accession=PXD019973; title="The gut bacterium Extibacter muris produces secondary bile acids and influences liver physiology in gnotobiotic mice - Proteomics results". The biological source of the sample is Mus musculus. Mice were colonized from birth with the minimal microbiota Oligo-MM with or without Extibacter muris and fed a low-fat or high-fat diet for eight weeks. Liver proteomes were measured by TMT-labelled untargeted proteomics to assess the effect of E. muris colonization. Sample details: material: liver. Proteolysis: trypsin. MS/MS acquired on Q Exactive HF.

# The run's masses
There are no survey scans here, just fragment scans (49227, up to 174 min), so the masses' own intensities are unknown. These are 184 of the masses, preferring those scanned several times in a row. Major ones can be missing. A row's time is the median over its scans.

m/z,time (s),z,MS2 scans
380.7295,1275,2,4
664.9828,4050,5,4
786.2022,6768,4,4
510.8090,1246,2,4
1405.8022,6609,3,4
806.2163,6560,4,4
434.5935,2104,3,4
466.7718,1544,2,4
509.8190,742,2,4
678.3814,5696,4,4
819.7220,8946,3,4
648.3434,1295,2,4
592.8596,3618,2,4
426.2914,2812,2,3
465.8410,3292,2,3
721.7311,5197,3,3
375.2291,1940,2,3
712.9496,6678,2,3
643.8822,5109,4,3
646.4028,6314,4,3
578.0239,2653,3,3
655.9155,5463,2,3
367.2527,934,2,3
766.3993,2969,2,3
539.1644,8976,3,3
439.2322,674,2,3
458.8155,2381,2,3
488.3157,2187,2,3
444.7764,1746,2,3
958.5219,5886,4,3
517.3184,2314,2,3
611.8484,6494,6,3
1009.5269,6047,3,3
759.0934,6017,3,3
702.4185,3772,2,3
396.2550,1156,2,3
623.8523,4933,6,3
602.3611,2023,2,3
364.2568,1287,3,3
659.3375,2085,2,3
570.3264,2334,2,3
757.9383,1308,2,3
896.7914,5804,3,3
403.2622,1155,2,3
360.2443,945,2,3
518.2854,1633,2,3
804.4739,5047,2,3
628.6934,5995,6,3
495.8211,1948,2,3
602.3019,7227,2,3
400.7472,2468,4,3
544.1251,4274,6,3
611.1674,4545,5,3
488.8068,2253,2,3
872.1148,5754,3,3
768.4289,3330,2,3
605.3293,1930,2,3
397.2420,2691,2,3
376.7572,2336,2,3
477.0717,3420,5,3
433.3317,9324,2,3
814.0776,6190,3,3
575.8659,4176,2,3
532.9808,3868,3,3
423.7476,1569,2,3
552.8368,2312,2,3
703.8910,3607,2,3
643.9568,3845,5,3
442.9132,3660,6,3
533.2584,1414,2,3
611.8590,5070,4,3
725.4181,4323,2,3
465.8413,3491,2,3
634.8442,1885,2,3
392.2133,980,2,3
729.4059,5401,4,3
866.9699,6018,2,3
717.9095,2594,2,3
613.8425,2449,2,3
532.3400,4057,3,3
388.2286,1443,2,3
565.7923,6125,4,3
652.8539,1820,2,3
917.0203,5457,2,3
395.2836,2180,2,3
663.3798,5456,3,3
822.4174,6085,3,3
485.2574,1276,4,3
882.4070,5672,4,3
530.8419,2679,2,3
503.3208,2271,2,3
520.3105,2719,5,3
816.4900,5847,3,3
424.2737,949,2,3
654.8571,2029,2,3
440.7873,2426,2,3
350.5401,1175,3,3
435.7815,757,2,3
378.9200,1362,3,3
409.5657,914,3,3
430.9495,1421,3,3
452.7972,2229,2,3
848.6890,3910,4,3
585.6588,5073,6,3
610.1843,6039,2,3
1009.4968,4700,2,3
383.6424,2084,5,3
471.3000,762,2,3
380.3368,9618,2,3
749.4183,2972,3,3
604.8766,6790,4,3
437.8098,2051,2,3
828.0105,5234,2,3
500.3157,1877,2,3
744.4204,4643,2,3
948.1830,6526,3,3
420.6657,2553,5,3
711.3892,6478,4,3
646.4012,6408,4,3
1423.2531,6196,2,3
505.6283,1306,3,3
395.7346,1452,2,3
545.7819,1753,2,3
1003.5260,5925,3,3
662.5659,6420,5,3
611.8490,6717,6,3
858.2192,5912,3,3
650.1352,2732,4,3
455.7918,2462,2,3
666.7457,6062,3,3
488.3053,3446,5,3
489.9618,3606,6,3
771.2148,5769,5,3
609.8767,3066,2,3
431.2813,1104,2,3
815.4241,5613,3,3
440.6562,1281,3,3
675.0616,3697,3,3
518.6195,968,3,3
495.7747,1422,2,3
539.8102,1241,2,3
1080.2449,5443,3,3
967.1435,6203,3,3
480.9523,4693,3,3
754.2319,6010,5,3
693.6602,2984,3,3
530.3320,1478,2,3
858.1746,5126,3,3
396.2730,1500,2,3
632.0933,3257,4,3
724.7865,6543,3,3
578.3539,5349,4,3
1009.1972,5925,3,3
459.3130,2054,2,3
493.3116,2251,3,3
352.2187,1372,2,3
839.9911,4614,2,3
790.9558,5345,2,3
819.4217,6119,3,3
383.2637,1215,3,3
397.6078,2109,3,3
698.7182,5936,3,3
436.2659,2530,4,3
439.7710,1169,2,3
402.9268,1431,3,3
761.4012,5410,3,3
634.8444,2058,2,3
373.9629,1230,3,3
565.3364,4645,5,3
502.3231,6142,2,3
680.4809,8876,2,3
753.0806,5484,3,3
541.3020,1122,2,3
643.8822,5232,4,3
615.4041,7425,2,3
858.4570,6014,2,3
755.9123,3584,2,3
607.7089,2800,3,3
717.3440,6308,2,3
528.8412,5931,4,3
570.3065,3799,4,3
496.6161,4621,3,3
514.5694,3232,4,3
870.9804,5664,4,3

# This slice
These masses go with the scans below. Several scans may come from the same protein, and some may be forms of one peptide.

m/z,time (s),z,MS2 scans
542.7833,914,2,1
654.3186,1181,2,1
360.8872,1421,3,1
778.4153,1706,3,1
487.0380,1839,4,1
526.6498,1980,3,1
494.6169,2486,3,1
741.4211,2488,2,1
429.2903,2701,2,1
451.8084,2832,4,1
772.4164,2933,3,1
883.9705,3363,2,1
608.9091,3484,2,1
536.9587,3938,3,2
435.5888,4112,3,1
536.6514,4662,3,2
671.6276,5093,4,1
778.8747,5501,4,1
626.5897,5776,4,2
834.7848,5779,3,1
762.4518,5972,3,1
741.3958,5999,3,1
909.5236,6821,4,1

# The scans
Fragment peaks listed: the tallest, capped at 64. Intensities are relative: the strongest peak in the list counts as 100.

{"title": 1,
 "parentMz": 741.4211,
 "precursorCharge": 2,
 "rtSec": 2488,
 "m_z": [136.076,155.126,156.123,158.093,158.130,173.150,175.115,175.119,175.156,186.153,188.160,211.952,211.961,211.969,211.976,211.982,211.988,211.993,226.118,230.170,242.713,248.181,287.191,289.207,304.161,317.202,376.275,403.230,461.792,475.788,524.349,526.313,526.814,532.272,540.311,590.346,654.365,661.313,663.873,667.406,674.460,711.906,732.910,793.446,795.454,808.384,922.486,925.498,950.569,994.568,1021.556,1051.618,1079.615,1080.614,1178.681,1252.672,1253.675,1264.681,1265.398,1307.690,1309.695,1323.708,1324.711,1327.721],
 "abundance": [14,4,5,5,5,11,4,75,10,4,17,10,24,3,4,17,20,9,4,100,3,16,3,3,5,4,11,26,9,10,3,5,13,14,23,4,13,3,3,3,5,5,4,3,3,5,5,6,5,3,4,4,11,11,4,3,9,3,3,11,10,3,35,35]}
Assignment: [TMT6plex]-SK[TMT6plex]FEEVER [almost certain, 99%]
Protein: Glucosidase 2 subunit beta (Prkcsh, O08795)
Identified fragments: 230.170 -> whole tag; 175.119 -> y1; 403.230 -> y3; 540.311 -> b5(2+); 532.272 -> y4; 654.365 -> b7(2+); 1080.614 -> b5 isotope; 1079.615 -> b5; 475.788 -> b4(2+); 158.093 -> y1-NH3; 950.569 -> b4; 304.161 -> y2; 674.460 -> b2; 808.384 -> y6; 1051.618 -> a5; 317.202 -> b1; 732.910 -> p-NH3(2+); 1178.681 -> b6; 289.207 -> a1; 661.313 -> y5

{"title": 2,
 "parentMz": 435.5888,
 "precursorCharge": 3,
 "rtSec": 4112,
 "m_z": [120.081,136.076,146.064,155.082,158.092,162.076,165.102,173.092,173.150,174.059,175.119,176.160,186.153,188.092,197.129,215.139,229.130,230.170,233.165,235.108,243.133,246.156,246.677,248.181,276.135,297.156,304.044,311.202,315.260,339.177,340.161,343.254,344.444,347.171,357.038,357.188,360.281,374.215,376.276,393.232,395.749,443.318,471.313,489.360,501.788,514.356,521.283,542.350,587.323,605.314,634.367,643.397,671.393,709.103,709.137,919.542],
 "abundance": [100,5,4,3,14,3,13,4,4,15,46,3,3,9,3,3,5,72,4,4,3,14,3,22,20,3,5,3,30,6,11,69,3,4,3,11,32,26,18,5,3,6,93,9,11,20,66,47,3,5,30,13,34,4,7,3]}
Assignment: [TMT6plex]-LQAEIFQAR [almost certain, 99%]
Protein: Apolipoprotein E (Apoe, P08226)
Identified fragments: 120.081 -> Imm-F; 471.313 -> b2; 230.170 -> whole tag; 343.254 -> b1; 521.283 -> y4; 542.350 -> b3; 175.119 -> y1; 671.393 -> b4; 634.367 -> y5; 315.260 -> a1; 374.215 -> y3; 276.135 -> int(FQ); 514.356 -> a3; 246.156 -> y2; 158.092 -> y1-NH3; 643.397 -> a4; 357.188 -> y3-NH3; 443.318 -> a2; 229.130 -> y2-NH3; 347.171 -> int(FQA); 215.139 -> int(EI-CO); 243.133 -> int(EI)

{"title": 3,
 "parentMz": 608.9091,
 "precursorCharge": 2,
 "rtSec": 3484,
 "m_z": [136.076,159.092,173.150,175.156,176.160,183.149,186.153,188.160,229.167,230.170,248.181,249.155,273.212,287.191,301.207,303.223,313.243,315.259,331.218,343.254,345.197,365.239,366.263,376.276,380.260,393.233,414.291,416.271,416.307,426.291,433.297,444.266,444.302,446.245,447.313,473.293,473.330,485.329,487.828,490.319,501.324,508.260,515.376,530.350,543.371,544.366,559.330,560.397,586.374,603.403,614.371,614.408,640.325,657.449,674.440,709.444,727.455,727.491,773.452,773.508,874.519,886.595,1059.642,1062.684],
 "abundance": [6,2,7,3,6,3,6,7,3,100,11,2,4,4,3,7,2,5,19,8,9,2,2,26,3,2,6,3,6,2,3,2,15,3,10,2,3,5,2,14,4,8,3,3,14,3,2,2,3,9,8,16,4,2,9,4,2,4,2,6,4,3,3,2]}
Assignment: [TMT6plex]-TIVAINK[TMT6plex] [highly likely, 90%]
Protein: Electron transfer flavoprotein subunit alpha, mitochondrial (Etfa, Q99LC5)
Identified fragments: 230.170 -> whole tag; 376.276 -> y1; 331.218 -> b1; 614.408 -> b4; 444.302 -> b2; 490.319 -> y2; 543.371 -> b3; 674.440 -> y4; 603.403 -> y3; 303.223 -> a1; 773.508 -> y5; 416.307 -> a2; 727.491 -> b5; 515.376 -> a3; 586.374 -> y3-NH3; 886.595 -> y6; 473.293 -> y2-NH3; 426.291 -> b2-H2O

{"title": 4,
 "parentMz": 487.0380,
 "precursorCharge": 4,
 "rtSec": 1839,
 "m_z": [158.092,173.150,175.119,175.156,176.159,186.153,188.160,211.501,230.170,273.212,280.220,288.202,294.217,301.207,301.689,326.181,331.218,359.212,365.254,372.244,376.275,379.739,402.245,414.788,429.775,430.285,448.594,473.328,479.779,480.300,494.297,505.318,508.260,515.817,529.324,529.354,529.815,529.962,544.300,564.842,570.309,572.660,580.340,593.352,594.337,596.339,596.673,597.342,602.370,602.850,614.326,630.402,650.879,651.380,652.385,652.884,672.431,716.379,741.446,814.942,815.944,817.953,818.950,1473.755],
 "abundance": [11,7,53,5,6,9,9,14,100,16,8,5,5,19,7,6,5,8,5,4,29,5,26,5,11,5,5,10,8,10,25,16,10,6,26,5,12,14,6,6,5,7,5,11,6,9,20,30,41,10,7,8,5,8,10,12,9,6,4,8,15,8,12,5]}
Assignment: [TMT6plex]-AAK[TMT6plex]EEAERPEK[TMT6plex] [almost certain, 99%]
Protein: Glucosidase 2 subunit beta (Prkcsh, O08795)
Identified fragments: 230.170 -> whole tag; 602.370 -> y3; 376.275 -> y1; 494.297 -> b5(2+); 301.207 -> b1; 505.318 -> y2; 273.212 -> a1; 529.815 -> b6(2+); 429.775 -> b4(2+); 479.779 -> y6(2+); 301.689 -> y3(2+); 594.337 -> b7(2+); 544.300 -> y7(2+); 379.739 -> y4(2+); 448.594 -> b8(3+); 365.254 -> b3(2+); 372.244 -> b2; 741.446 -> y4-NH3

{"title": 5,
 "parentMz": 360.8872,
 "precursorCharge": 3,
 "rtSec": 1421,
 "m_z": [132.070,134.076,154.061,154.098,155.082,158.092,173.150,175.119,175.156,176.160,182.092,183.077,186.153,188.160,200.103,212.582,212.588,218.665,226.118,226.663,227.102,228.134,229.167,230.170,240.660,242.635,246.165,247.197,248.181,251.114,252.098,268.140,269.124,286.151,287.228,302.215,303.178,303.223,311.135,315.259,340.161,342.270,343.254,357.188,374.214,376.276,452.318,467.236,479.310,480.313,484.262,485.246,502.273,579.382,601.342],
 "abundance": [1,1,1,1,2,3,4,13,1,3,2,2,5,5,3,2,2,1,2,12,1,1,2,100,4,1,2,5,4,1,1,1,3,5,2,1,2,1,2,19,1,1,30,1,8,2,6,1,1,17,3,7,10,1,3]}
Assignment: [TMT6plex]-IHVQAQR [almost certain, 99%]
Protein: SRA stem-loop-interacting RNA-binding protein, mitochondrial (Slirp, Q9D8T7)
Identified fragments: 230.170 -> whole tag; 343.254 -> b1; 315.259 -> a1; 480.313 -> b2; 175.119 -> y1; 502.273 -> y4; 374.214 -> y3; 485.246 -> y4-NH3; 452.318 -> a2; 286.151 -> y2-NH3; 240.660 -> b2(2+); 200.103 -> int(QA); 158.092 -> y1-NH3; 601.342 -> y5; 484.262 -> y4-H2O; 303.178 -> y2; 357.188 -> y3-NH3; 228.134 -> int(VQ); 579.382 -> b3

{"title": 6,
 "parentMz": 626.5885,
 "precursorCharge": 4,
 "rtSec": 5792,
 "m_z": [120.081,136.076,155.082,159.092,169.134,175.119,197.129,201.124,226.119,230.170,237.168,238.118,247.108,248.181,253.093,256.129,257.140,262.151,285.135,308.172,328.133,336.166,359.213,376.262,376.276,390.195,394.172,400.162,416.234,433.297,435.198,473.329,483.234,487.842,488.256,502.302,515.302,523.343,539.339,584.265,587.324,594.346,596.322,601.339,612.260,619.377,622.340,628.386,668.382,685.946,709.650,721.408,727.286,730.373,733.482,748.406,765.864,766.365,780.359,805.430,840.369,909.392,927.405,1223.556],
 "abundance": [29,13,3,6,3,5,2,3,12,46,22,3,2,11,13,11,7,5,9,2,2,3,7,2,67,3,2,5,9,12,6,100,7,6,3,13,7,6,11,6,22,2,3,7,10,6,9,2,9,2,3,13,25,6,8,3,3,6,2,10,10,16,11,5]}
Assignment: [TMT6plex]-EIDPGTQLYTVTSSLEYK[TMT6plex] isolated at M+1 [about even, 55%]
Protein: CD166 antigen (Alcam, Q61490), if the peptide is right
Identified fragments: 376.276 -> y1; 230.170 -> whole tag; 587.324 -> b3; 136.076 -> Imm-Y; 539.339 -> y2; 668.382 -> y3; 359.213 -> b1

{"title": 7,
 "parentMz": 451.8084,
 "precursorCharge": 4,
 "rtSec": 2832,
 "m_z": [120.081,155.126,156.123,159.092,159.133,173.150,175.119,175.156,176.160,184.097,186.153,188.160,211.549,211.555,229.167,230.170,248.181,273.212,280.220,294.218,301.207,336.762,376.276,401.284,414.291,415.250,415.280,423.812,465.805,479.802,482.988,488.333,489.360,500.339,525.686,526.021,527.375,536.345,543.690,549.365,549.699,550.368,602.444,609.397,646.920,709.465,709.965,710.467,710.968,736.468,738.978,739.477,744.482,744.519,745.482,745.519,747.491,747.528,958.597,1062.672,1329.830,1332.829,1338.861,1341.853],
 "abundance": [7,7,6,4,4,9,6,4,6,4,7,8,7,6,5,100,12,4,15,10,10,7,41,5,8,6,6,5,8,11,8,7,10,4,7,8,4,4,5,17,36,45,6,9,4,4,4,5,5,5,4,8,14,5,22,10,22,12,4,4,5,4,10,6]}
Assignment: [TMT6plex]-K[TMT6plex]LEEK[TMT6plex]LK[TMT6plex] [about even, 50%] or [TMT6plex]-K[TMT6plex]EIEK[TMT6plex]LK[TMT6plex] [less likely, 20%]
More than one peptide fits the precursor and some of the fragments.
Identified fragments (best match): 230.170 -> whole tag; 376.276 -> y1; 479.802 -> b4(2+); 294.218 -> b1(2+); 489.360 -> y2; 609.397 -> y6(2+); 488.333 -> y4(2+); 415.280 -> b3(2+); 423.812 -> y3(2+); 958.597 -> b4

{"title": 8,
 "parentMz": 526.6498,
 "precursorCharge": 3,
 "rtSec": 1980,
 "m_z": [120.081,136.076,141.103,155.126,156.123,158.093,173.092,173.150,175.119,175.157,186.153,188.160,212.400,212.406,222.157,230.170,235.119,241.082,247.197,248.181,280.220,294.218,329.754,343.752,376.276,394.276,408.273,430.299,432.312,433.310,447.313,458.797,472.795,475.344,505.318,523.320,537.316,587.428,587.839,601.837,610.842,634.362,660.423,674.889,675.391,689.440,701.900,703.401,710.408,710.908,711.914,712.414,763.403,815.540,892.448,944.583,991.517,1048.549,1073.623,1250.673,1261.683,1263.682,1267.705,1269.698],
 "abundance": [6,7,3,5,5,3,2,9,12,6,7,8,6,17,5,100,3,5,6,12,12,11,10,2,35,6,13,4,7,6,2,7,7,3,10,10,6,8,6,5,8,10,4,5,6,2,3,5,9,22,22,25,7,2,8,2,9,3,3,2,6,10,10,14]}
Assignment: [TMT6plex]-K[TMT6plex]VEEEEK[TMT6plex] [almost certain, 99%]
Protein: GRB10-interacting GYF protein 2 (Gigyf2, Q6Y7W8)
Identified fragments: 230.170 -> whole tag; 376.276 -> y1; 408.273 -> b3(2+); 294.218 -> b1(2+); 505.318 -> y2; 634.362 -> y3; 991.517 -> y6; 892.448 -> y5; 587.428 -> b1; 472.795 -> b4(2+); 763.403 -> y4; 537.316 -> b5(2+); 601.837 -> b6(2+); 1073.623 -> b5; 343.752 -> b2(2+); 944.583 -> b4; 815.540 -> b3

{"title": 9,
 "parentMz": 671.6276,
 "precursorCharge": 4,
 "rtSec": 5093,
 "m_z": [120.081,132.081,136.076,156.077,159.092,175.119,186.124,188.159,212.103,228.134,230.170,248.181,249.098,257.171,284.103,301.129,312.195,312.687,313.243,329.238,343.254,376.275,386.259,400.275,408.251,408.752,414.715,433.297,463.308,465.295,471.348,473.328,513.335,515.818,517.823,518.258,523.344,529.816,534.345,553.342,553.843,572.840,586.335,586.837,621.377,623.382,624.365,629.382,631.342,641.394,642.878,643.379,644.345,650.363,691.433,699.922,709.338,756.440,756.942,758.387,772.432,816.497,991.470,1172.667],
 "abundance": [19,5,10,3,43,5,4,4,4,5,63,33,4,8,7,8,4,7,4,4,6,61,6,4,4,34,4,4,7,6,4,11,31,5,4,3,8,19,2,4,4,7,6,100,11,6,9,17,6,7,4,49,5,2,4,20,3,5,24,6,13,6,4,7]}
Assignment: [TMT6plex]-K[TMT6plex]NDIENILNWNVMQHK[TMT6plex] [almost certain, 99%]
Protein: Cytoplasmic aconitate hydratase (Aco1, P28271)
Identified fragments: 586.837 -> b6(2+); 230.170 -> whole tag; 376.275 -> y1; 643.379 -> b7(2+); 159.092 -> Imm-W; 408.752 -> b3(2+); 513.335 -> y2; 756.942 -> b9(2+); 699.922 -> b8(2+); 529.816 -> b5(2+); 772.432 -> y4; 624.365 -> y3-NH3; 257.171 -> y2(2+); 301.129 -> int(NW); 1172.667 -> b6; 641.394 -> y3; 312.687 -> y3-NH3(2+); 623.382 -> y3-H2O; 465.295 -> b4(2+); 816.497 -> b3; 228.134 -> int(NI)

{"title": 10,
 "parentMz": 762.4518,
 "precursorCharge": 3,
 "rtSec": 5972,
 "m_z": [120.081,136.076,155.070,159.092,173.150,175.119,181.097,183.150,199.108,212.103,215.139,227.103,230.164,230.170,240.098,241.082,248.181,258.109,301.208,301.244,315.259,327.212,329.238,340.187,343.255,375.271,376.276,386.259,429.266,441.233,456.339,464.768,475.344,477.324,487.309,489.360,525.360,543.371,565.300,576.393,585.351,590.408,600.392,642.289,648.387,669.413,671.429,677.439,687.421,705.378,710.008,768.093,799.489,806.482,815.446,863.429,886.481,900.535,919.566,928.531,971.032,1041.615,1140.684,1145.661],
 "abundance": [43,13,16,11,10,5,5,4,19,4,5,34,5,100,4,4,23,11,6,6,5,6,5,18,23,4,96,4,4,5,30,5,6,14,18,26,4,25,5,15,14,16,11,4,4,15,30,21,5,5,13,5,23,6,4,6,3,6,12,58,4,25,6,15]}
Assignment: [TMT6plex]-LLSQQELVPELESTIK[TMT6plex] [almost certain, 99%]
Protein: GRIP and coiled-coil domain-containing protein 2 (Gcc2, Q8CHG3)
Identified fragments: 230.170 -> whole tag; 376.276 -> y1; 928.531 -> b6; 227.103 -> int(PE); 456.339 -> b2; 671.429 -> b4; 489.360 -> y2; 543.371 -> b3; 1041.615 -> b7; 799.489 -> b5; 343.255 -> b1; 677.439 -> y4; 199.108 -> int(PE-CO); 340.187 -> int(PEL); 590.408 -> y3; 1145.661 -> y8; 919.566 -> y6; 258.109 -> int(QE); 900.535 -> a6; 1140.684 -> b8; 806.482 -> y5; 215.139 -> int(TI); 315.259 -> a1; 525.360 -> b3-H2O; 240.098 -> int(QE-H2O)

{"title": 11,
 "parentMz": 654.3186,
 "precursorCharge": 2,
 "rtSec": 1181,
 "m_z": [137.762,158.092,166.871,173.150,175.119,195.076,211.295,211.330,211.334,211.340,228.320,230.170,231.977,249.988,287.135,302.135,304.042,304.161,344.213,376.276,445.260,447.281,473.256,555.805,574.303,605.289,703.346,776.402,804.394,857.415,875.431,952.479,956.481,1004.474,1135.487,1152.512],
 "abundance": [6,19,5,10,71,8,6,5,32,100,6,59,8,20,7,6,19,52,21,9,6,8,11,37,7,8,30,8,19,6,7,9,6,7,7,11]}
Assignment: [TMT6plex]-NETETAEER [almost certain, 99%]
Protein: Golgb1 protein (Golgb1, B2RWW2)
Identified fragments: 175.119 -> y1; 230.170 -> whole tag; 304.161 -> y2; 703.346 -> b4; 344.213 -> b1; 158.092 -> y1-NH3; 804.394 -> b5; 473.256 -> b2; 776.402 -> a5; 605.289 -> y5; 287.135 -> y2-NH3; 875.431 -> b6; 1004.474 -> b7; 574.303 -> b3; 445.260 -> a2; 857.415 -> b6-H2O; 302.135 -> int(ETA)

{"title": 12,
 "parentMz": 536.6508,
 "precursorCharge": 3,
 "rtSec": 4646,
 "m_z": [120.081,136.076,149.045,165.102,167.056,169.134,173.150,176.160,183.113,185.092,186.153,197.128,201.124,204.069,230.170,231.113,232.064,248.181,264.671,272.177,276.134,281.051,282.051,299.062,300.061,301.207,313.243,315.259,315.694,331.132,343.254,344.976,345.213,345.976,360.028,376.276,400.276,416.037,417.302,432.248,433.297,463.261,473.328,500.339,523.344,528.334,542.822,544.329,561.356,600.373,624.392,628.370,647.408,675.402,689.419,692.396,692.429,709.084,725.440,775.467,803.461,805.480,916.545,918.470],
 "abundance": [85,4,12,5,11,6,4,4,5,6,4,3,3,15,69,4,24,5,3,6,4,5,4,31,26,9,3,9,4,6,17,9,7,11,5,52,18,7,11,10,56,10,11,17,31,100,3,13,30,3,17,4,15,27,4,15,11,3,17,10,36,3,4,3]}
Assignment: [TMT6plex]-IGQFQLMQGK[TMT6plex] [almost certain, 99%]
Protein: Isovaleryl-CoA dehydrogenase, mitochondrial (Ivd, Q9JHI5)
Identified fragments: 528.334 -> b3; 120.081 -> Imm-F; 230.170 -> whole tag; 433.297 -> y2; 376.276 -> y1; 803.461 -> b5; 561.356 -> y3; 675.402 -> b4; 400.276 -> b2; 500.339 -> a3; 343.254 -> b1; 692.396 -> y4; 647.408 -> a4; 544.329 -> y3-NH3; 775.467 -> a5; 315.259 -> a1; 276.134 -> int(QF); 916.545 -> b6; 805.480 -> y5

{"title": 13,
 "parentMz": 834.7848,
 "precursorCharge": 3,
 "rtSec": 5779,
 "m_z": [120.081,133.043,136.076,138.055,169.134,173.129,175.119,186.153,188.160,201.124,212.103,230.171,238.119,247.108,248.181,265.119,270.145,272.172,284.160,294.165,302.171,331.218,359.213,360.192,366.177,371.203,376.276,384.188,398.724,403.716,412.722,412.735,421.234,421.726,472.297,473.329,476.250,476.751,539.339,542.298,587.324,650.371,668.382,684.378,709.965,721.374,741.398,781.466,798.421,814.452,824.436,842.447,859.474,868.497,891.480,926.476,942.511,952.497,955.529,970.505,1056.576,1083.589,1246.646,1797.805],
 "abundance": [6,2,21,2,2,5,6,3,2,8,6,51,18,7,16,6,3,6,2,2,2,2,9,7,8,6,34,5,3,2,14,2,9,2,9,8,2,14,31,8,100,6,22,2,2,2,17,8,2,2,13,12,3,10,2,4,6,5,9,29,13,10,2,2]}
Assignment: [TMT6plex]-EIDPGTQLYTVTSSLEYK[TMT6plex] [almost certain, 99%]
Protein: CD166 antigen (Alcam, Q61490)
Identified fragments: 587.324 -> b3; 230.171 -> whole tag; 376.276 -> y1; 539.339 -> y2; 970.505 -> b7; 668.382 -> y3; 136.076 -> Imm-Y; 741.398 -> b5; 824.436 -> b6-H2O; 1056.576 -> y7; 842.447 -> b6; 1083.589 -> b8; 868.497 -> y5; 359.213 -> b1; 472.297 -> b2; 955.529 -> y6; 781.466 -> y4; 201.124 -> int(TV); 247.108 -> int(YT-H2O); 265.119 -> int(YT); 650.371 -> y3-H2O; 942.511 -> a7; 173.129 -> int(TV-CO); 952.497 -> b7-H2O; 384.188 -> int(PGTQ); 331.218 -> a1; 284.160 -> int(TVT-H2O); 814.452 -> a6; 1246.646 -> b9; 684.378 -> b4; 302.171 -> int(TVT)

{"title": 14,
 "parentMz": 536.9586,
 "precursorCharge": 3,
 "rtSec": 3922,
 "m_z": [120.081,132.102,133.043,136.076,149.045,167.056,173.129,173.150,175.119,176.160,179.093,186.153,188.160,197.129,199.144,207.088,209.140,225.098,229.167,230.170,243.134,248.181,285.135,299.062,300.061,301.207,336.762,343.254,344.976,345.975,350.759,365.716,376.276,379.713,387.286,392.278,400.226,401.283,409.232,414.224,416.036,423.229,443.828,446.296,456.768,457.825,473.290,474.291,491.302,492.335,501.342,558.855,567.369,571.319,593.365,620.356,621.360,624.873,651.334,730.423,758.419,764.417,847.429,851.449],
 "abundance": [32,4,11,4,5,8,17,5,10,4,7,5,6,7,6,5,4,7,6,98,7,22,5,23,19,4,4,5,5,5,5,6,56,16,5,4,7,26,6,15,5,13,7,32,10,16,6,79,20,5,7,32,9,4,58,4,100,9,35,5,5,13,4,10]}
Assignment: [TMT6plex]-PFFHSLC[Carbamidomethyl]DK[TMT6plex] [almost certain, 99%]
Protein: Thioredoxin (Txn, P10639)
Identified fragments: 621.360 -> b3; 230.170 -> whole tag; 474.291 -> b2; 593.365 -> a3; 376.276 -> y1; 651.334 -> y3; 446.296 -> a2; 120.081 -> Imm-F; 491.302 -> y2; 379.713 -> b4(2+); 414.224 -> b5-H2O(2+); 423.229 -> b5(2+); 764.417 -> y4; 133.043 -> Imm-C(cam); 851.449 -> y5; 225.098 -> int(HS); 473.290 -> y2-H2O; 758.419 -> b4; 285.135 -> int(FH); 207.088 -> int(HS-H2O); 730.423 -> a4

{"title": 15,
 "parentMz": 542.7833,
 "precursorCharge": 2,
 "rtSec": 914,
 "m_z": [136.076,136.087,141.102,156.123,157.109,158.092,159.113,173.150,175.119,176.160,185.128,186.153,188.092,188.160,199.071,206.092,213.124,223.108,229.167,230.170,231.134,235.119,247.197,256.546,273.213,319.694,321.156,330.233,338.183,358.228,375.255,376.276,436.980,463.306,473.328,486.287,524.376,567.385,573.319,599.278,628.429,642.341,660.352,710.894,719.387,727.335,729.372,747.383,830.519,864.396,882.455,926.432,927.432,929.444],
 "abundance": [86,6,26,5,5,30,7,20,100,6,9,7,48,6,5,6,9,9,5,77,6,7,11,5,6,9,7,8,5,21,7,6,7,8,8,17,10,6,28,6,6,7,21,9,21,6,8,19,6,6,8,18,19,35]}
Assignment: [TMT6plex]-QQSSSYR [almost certain, 99%]
Protein: Thyroid hormone receptor interactor 11 (Trip11, B2RY51)
Identified fragments: 175.119 -> y1; 136.076 -> Imm-Y; 230.170 -> whole tag; 158.092 -> y1-NH3; 573.319 -> b3; 358.228 -> b1; 660.352 -> b4; 719.387 -> a5; 747.383 -> b5; 486.287 -> b2; 330.233 -> a1; 729.372 -> b5-H2O; 642.341 -> b4-H2O; 321.156 -> y2-NH3; 599.278 -> y5; 727.335 -> y6; 338.183 -> y2; 157.109 -> y1-H2O

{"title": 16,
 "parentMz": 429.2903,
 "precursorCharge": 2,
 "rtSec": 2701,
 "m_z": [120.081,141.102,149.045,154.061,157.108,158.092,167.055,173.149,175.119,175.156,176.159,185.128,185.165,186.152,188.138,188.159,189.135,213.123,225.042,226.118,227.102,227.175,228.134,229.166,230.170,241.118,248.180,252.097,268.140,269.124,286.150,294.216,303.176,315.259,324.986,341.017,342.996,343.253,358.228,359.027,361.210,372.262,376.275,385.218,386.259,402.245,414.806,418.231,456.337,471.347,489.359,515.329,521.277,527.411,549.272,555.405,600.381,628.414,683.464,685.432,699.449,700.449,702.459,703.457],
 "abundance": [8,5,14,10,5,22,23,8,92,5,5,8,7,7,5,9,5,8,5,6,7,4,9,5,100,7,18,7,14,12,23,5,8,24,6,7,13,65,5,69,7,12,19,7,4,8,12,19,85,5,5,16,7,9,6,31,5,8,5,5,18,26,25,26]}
Assignment: no reliable match

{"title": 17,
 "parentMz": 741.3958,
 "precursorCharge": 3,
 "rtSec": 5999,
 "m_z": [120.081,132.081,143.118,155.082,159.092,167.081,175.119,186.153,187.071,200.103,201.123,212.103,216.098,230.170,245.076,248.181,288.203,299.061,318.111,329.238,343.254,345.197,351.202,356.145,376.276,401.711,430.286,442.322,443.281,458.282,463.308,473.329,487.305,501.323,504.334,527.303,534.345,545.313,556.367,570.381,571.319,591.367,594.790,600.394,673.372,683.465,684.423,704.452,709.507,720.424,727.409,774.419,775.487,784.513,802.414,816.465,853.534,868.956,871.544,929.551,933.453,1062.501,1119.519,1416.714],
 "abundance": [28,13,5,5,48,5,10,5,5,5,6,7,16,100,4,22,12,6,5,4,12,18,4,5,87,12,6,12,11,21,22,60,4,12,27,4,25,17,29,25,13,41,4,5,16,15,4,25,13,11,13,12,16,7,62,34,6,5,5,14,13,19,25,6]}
Assignment: [TMT6plex]-DISQEMEGLSQALSQK[TMT6plex] [almost certain, 99%]
Protein: Golgb1 protein (Golgb1, B2RWW2)
Identified fragments: 230.170 -> whole tag; 376.276 -> y1; 802.414 -> b5; 591.367 -> y3; 504.334 -> y2; 1119.519 -> b8; 704.452 -> y4; 458.282 -> b2; 1062.501 -> b7; 345.197 -> b1; 545.313 -> b3; 673.372 -> b4; 775.487 -> y5; 933.453 -> b6; 774.419 -> a5; 430.286 -> a2; 318.111 -> int(MEG); 527.303 -> b3-H2O; 487.305 -> y2-NH3
Likely interfering peptide: [TMT6plex]-IASVTDIPEEFHVSLLTPTPNPK[TMT6plex], charge 4, m/z 741.67; its peaks: 473.329 -> y2; 501.323 -> b3; 600.394 -> b4; 684.423 -> y4; 816.465 -> b6; 929.551 -> b7

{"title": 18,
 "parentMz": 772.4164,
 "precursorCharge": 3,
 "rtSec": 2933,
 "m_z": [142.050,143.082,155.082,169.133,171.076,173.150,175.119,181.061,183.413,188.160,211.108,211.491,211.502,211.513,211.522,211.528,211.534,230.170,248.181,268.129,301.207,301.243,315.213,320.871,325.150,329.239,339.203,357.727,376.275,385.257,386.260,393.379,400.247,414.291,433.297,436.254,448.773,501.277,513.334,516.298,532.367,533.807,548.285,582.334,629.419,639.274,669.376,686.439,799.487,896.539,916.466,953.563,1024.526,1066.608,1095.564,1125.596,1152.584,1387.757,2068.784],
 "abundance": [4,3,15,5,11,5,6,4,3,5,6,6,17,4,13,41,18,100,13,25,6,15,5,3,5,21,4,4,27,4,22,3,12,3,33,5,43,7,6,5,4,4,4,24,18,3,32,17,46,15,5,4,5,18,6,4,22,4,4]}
Assignment: [TMT6plex]-VGP[Oxidation]P[Oxidation]GPSGNAGPP[Oxidation]GPP[Oxidation]GPVGK[TMT6plex] [more likely than not, 70%]
Protein: Collagen alpha-1(I) chain (Col1a1, P11087), if the peptide is right
Identified fragments: 230.170 -> whole tag; 799.487 -> y6; 448.773 -> y7(2+); 433.297 -> y2; 669.376 -> b5; 376.275 -> y1; 268.129 -> int(P[Oxidation]GP); 582.334 -> y10(2+); 386.260 -> b2; 1152.584 -> b11; 329.239 -> b1; 1066.608 -> y9; 629.419 -> y4; 686.439 -> y5; 155.082 -> int(GP); 896.539 -> y7; 301.243 -> a1; 400.247 -> y6(2+); 171.076 -> int(GP[Oxidation]); 1095.564 -> b10; 211.108 -> int(PP[Oxidation]); 1024.526 -> b9; 315.213 -> y4(2+); 325.150 -> int(GPP[Oxidation]G); 533.807 -> y9(2+); 953.563 -> y8; 532.367 -> y3; 143.082 -> int(GP[Oxidation]-CO)

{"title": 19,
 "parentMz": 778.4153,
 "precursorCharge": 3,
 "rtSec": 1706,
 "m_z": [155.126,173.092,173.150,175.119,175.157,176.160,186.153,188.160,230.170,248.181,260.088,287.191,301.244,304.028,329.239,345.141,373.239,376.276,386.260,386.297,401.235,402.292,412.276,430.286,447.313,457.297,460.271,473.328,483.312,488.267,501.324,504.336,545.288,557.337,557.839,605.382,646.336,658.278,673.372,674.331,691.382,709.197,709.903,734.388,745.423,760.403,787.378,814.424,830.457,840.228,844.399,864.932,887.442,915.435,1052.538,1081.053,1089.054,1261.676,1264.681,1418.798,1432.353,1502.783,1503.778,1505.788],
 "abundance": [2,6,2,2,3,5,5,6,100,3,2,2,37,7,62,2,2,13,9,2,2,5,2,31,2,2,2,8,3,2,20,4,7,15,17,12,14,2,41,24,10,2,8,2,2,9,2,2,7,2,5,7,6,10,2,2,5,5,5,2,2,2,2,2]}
Assignment: [TMT6plex]-GNSGEP[Oxidation]GAP[Oxidation]GNK[TMT6plex]GDTGAK[TMT6plex] [more likely than not, 75%]
Protein: Collagen alpha-1(I) chain (Col1a1, P11087), if the peptide is right
Identified fragments: 230.170 -> whole tag; 430.286 -> y2-NH3; 674.331 -> b5; 646.336 -> a5; 376.276 -> y1; 605.382 -> y4; 915.435 -> b8; 760.403 -> y6-NH3; 709.903 -> y10(2+); 830.457 -> y13(2+); 864.932 -> b14(2+); 545.288 -> b4; 887.442 -> a8; 844.399 -> b7; 504.336 -> y3; 460.271 -> a3; 447.313 -> y2; 787.378 -> b6; 1418.798 -> y10; 814.424 -> int(P[Oxidation]GNK[TMT6plex]GD); 488.267 -> b3; 401.235 -> b2; 345.141 -> int(DTGA); 745.423 -> y11(2+); 373.239 -> a2; 287.191 -> b1

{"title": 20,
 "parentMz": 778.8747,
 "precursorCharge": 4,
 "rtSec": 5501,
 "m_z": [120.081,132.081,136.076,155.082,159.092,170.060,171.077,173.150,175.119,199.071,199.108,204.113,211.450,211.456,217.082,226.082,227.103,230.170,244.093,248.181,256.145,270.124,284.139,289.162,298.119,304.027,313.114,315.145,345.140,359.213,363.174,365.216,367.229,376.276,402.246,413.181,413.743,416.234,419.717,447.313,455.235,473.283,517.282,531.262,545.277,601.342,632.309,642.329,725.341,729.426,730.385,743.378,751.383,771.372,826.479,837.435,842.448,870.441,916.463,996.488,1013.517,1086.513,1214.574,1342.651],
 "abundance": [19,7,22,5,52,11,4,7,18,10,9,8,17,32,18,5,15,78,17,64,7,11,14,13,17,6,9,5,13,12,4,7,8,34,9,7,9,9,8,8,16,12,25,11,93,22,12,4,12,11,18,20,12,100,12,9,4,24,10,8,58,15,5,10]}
Assignment: [TMT6plex]-EGEPEVTDQLEWQSNQPWEQALNR [almost certain, 99%]
Protein: Apolipoprotein E (Apoe, P08226)
Identified fragments: 771.372 -> b5; 545.277 -> b3; 230.170 -> whole tag; 1013.517 -> y8; 159.092 -> Imm-W; 517.282 -> a3; 870.441 -> b6; 601.342 -> y5; 743.378 -> a5; 175.119 -> y1; 217.082 -> int(TD); 730.385 -> y6; 244.093 -> int(DQ); 1086.513 -> b8; 227.103 -> int(EP); 284.139 -> int(PW); 345.140 -> int(TDQ); 289.162 -> y2; 473.283 -> y4; 359.213 -> b1; 1342.651 -> y11; 199.071 -> int(TD-H2O); 916.463 -> y7; 199.108 -> int(EP-CO); 402.246 -> y3; 416.234 -> b2; 996.488 -> y8-NH3; 256.145 -> int(PW-CO); 413.181 -> int(PWE); 315.145 -> int(WQ); 1214.574 -> b9; 842.448 -> a6; 642.329 -> b4

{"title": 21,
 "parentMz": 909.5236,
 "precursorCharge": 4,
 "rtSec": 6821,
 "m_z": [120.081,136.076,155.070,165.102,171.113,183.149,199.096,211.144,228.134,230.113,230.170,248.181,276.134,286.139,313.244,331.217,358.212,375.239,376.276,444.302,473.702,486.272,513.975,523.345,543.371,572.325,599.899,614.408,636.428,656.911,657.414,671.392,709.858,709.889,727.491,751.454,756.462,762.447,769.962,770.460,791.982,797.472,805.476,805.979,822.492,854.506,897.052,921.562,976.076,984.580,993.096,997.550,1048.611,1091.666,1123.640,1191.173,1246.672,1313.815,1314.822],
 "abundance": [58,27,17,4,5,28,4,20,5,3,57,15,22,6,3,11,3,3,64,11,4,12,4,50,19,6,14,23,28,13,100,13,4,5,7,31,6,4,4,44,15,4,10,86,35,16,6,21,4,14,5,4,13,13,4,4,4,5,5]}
Compared with scan 3, the neutral mass is about 2418.26 Da heavier. Shared peaks include that scan's b1, b2, b3, b4, b5 and y1.
Assignment: [TMT6plex]-TIVAINK[TMT6plex]DPEAPIFQVADYGIVADLFK[TMT6plex] [almost certain, 99%]
Protein: Electron transfer flavoprotein subunit alpha, mitochondrial (Etfa, Q99LC5)
Identified fragments: 657.414 -> b8(2+); 805.979 -> b11(2+); 376.276 -> y1; 120.081 -> Imm-F; 230.170 -> whole tag; 523.345 -> y2; 770.460 -> b10(2+); 822.492 -> y5; 751.454 -> y4; 183.149 -> int(PI-CO); 636.428 -> y3; 136.076 -> Imm-Y; 614.408 -> b4; 276.134 -> int(FQ); 921.562 -> y6; 211.144 -> int(PI); 543.371 -> b3; 854.506 -> b12(2+); 599.899 -> b7(2+); 984.580 -> b14(2+); 1048.611 -> b15(2+); 1091.666 -> y8; 486.272 -> int(PIFQ); 444.302 -> b2; 331.217 -> b1; 727.491 -> b5; 286.139 -> int(VAD); 1314.822 -> b8 isotope; 1313.815 -> b8; 171.113 -> int(VA); 228.134 -> int(IN); 797.472 -> b11-NH3(2+); 1191.173 -> b18(2+); 976.076 -> b14-NH3(2+); 358.212 -> int(PIF)

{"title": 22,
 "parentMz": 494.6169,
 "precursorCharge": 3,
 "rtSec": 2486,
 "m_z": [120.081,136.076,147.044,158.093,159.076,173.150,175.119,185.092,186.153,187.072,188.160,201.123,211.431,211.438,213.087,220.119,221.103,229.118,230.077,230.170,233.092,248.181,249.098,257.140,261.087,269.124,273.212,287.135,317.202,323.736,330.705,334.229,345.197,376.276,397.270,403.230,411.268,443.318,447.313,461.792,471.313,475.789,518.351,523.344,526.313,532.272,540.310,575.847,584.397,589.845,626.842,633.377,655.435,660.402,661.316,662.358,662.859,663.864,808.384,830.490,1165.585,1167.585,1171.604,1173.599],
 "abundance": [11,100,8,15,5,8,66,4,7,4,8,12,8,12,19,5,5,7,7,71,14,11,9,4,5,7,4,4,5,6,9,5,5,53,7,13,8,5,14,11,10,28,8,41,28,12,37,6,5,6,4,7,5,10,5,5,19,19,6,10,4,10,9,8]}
Same neutral mass as scan 1, in a different charge state and at about the same time. The peaks in common include scan 1's b1, b4(2+), b5(2+), y1, y3, y4, y5 and y6.
Assignment: [TMT6plex]-SK[TMT6plex]FEEVER [almost certain, 99%]
Protein: Glucosidase 2 subunit beta (Prkcsh, O08795)
Identified fragments: 230.170 -> whole tag; 175.119 -> y1; 540.310 -> b5(2+); 475.789 -> b4(2+); 158.093 -> y1-NH3; 403.230 -> y3; 532.272 -> y4; 120.081 -> Imm-F; 411.268 -> b3(2+); 589.845 -> b6(2+); 808.384 -> y6; 317.202 -> b1; 661.316 -> y5; 287.135 -> y2-NH3

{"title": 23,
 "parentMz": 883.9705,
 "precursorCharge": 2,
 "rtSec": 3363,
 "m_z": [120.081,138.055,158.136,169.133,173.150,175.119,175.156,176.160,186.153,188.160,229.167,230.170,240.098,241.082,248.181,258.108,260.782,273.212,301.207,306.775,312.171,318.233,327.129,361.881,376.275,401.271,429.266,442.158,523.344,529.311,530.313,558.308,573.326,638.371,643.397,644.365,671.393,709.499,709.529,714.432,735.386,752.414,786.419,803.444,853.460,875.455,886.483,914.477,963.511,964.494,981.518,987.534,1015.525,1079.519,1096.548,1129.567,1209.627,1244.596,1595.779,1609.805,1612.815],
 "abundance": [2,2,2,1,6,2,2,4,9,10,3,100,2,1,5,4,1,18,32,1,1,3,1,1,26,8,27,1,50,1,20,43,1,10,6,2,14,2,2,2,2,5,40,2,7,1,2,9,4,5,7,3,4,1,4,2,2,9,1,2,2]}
Assignment: [TMT6plex]-AQEIDQTNDFK[TMT6plex] [almost certain, 99%]
Protein: Isovaleryl-CoA dehydrogenase, mitochondrial (Ivd, Q9JHI5)
Identified fragments: 230.170 -> whole tag; 523.344 -> y2; 558.308 -> b3; 786.419 -> b5; 301.207 -> b1; 429.266 -> b2; 376.275 -> y1; 530.313 -> a3; 273.212 -> a1; 671.393 -> b4; 638.371 -> y3; 1244.596 -> b9; 914.477 -> b6; 401.271 -> a2; 853.460 -> y5; 981.518 -> y6; 643.397 -> a4; 752.414 -> y4; 964.494 -> y6-NH3; 1096.548 -> y7; 258.108 -> int(QE); 963.511 -> y6-H2O; 1015.525 -> b7; 987.534 -> a7; 1129.567 -> b8; 886.483 -> a6; 120.081 -> Imm-F; 735.386 -> y4-NH3; 1209.627 -> y8; 240.098 -> int(QE-H2O); 875.455 -> p-NH3(2+); 1079.519 -> y7-NH3

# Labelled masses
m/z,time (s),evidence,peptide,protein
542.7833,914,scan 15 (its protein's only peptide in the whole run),[TMT6plex]-QQSSSYR,Trip11 (rests on one peptide)
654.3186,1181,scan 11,[TMT6plex]-NETETAEER,Golgb1
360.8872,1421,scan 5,[TMT6plex]-IHVQAQR,Slirp
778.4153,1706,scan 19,[TMT6plex]-GNSGEP[Oxidation]GAP[Oxidation]GNK[TMT6plex]GDTGAK[TMT6plex] (uncertain),"Col1a1, if the peptide is right"
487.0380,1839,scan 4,[TMT6plex]-AAK[TMT6plex]EEAERPEK[TMT6plex],Prkcsh
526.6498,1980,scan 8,[TMT6plex]-K[TMT6plex]VEEEEK[TMT6plex],Gigyf2
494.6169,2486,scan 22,[TMT6plex]-SK[TMT6plex]FEEVER,Prkcsh
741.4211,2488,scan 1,[TMT6plex]-SK[TMT6plex]FEEVER,Prkcsh
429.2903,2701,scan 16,no label,-
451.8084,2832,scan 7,[TMT6plex]-K[TMT6plex]LEEK[TMT6plex]LK[TMT6plex] (uncertain),-
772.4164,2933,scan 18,[TMT6plex]-VGP[Oxidation]P[Oxidation]GPSGNAGPP[Oxidation]GPP[Oxidation]GPVGK[TMT6plex] (uncertain),"Col1a1, if the peptide is right"
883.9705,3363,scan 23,[TMT6plex]-AQEIDQTNDFK[TMT6plex],Ivd
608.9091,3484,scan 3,[TMT6plex]-TIVAINK[TMT6plex],Etfa
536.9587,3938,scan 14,[TMT6plex]-PFFHSLC[Carbamidomethyl]DK[TMT6plex],Txn
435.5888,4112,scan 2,[TMT6plex]-LQAEIFQAR,Apoe
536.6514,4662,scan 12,[TMT6plex]-IGQFQLMQGK[TMT6plex],Ivd
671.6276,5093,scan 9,[TMT6plex]-K[TMT6plex]NDIENILNWNVMQHK[TMT6plex],Aco1
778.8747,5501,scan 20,[TMT6plex]-EGEPEVTDQLEWQSNQPWEQALNR,Apoe
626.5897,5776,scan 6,[TMT6plex]-EIDPGTQLYTVTSSLEYK[TMT6plex] isolated at M+1 (uncertain),"Alcam, if the peptide is right"
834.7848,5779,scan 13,[TMT6plex]-EIDPGTQLYTVTSSLEYK[TMT6plex],Alcam
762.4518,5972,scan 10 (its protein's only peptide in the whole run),[TMT6plex]-LLSQQELVPELESTIK[TMT6plex],Gcc2 (rests on one peptide)
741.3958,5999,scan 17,[TMT6plex]-DISQEMEGLSQALSQK[TMT6plex],Golgb1
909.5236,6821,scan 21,[TMT6plex]-TIVAINK[TMT6plex]DPEAPIFQVADYGIVADLFK[TMT6plex],Etfa

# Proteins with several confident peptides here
- Scans 1, 4 and 22: 2 peptides of Glucosidase 2 subunit beta (Prkcsh, O08795). These scans cover residues 178-188 and 368-375 of its 521 residues.
- Scans 2 and 20: 2 peptides of Apolipoprotein E (Apoe, P08226). These scans cover residues 19-42 and 262-270 of its 311 residues.
- Scans 3 and 21: 2 peptides of Electron transfer flavoprotein subunit alpha, mitochondrial (Etfa, Q99LC5). These scans cover residues 295-321 of its 333 residues.
- Scans 11 and 17: 2 peptides of Golgb1 protein (Golgb1, B2RWW2). These scans cover residues 857-872 and 2677-2685 of its 3238 residues.
- Scans 12 and 23: 2 peptides of Isovaleryl-CoA dehydrogenase, mitochondrial (Ivd, Q9JHI5). These scans cover residues 66-76 and 317-326 of its 424 residues.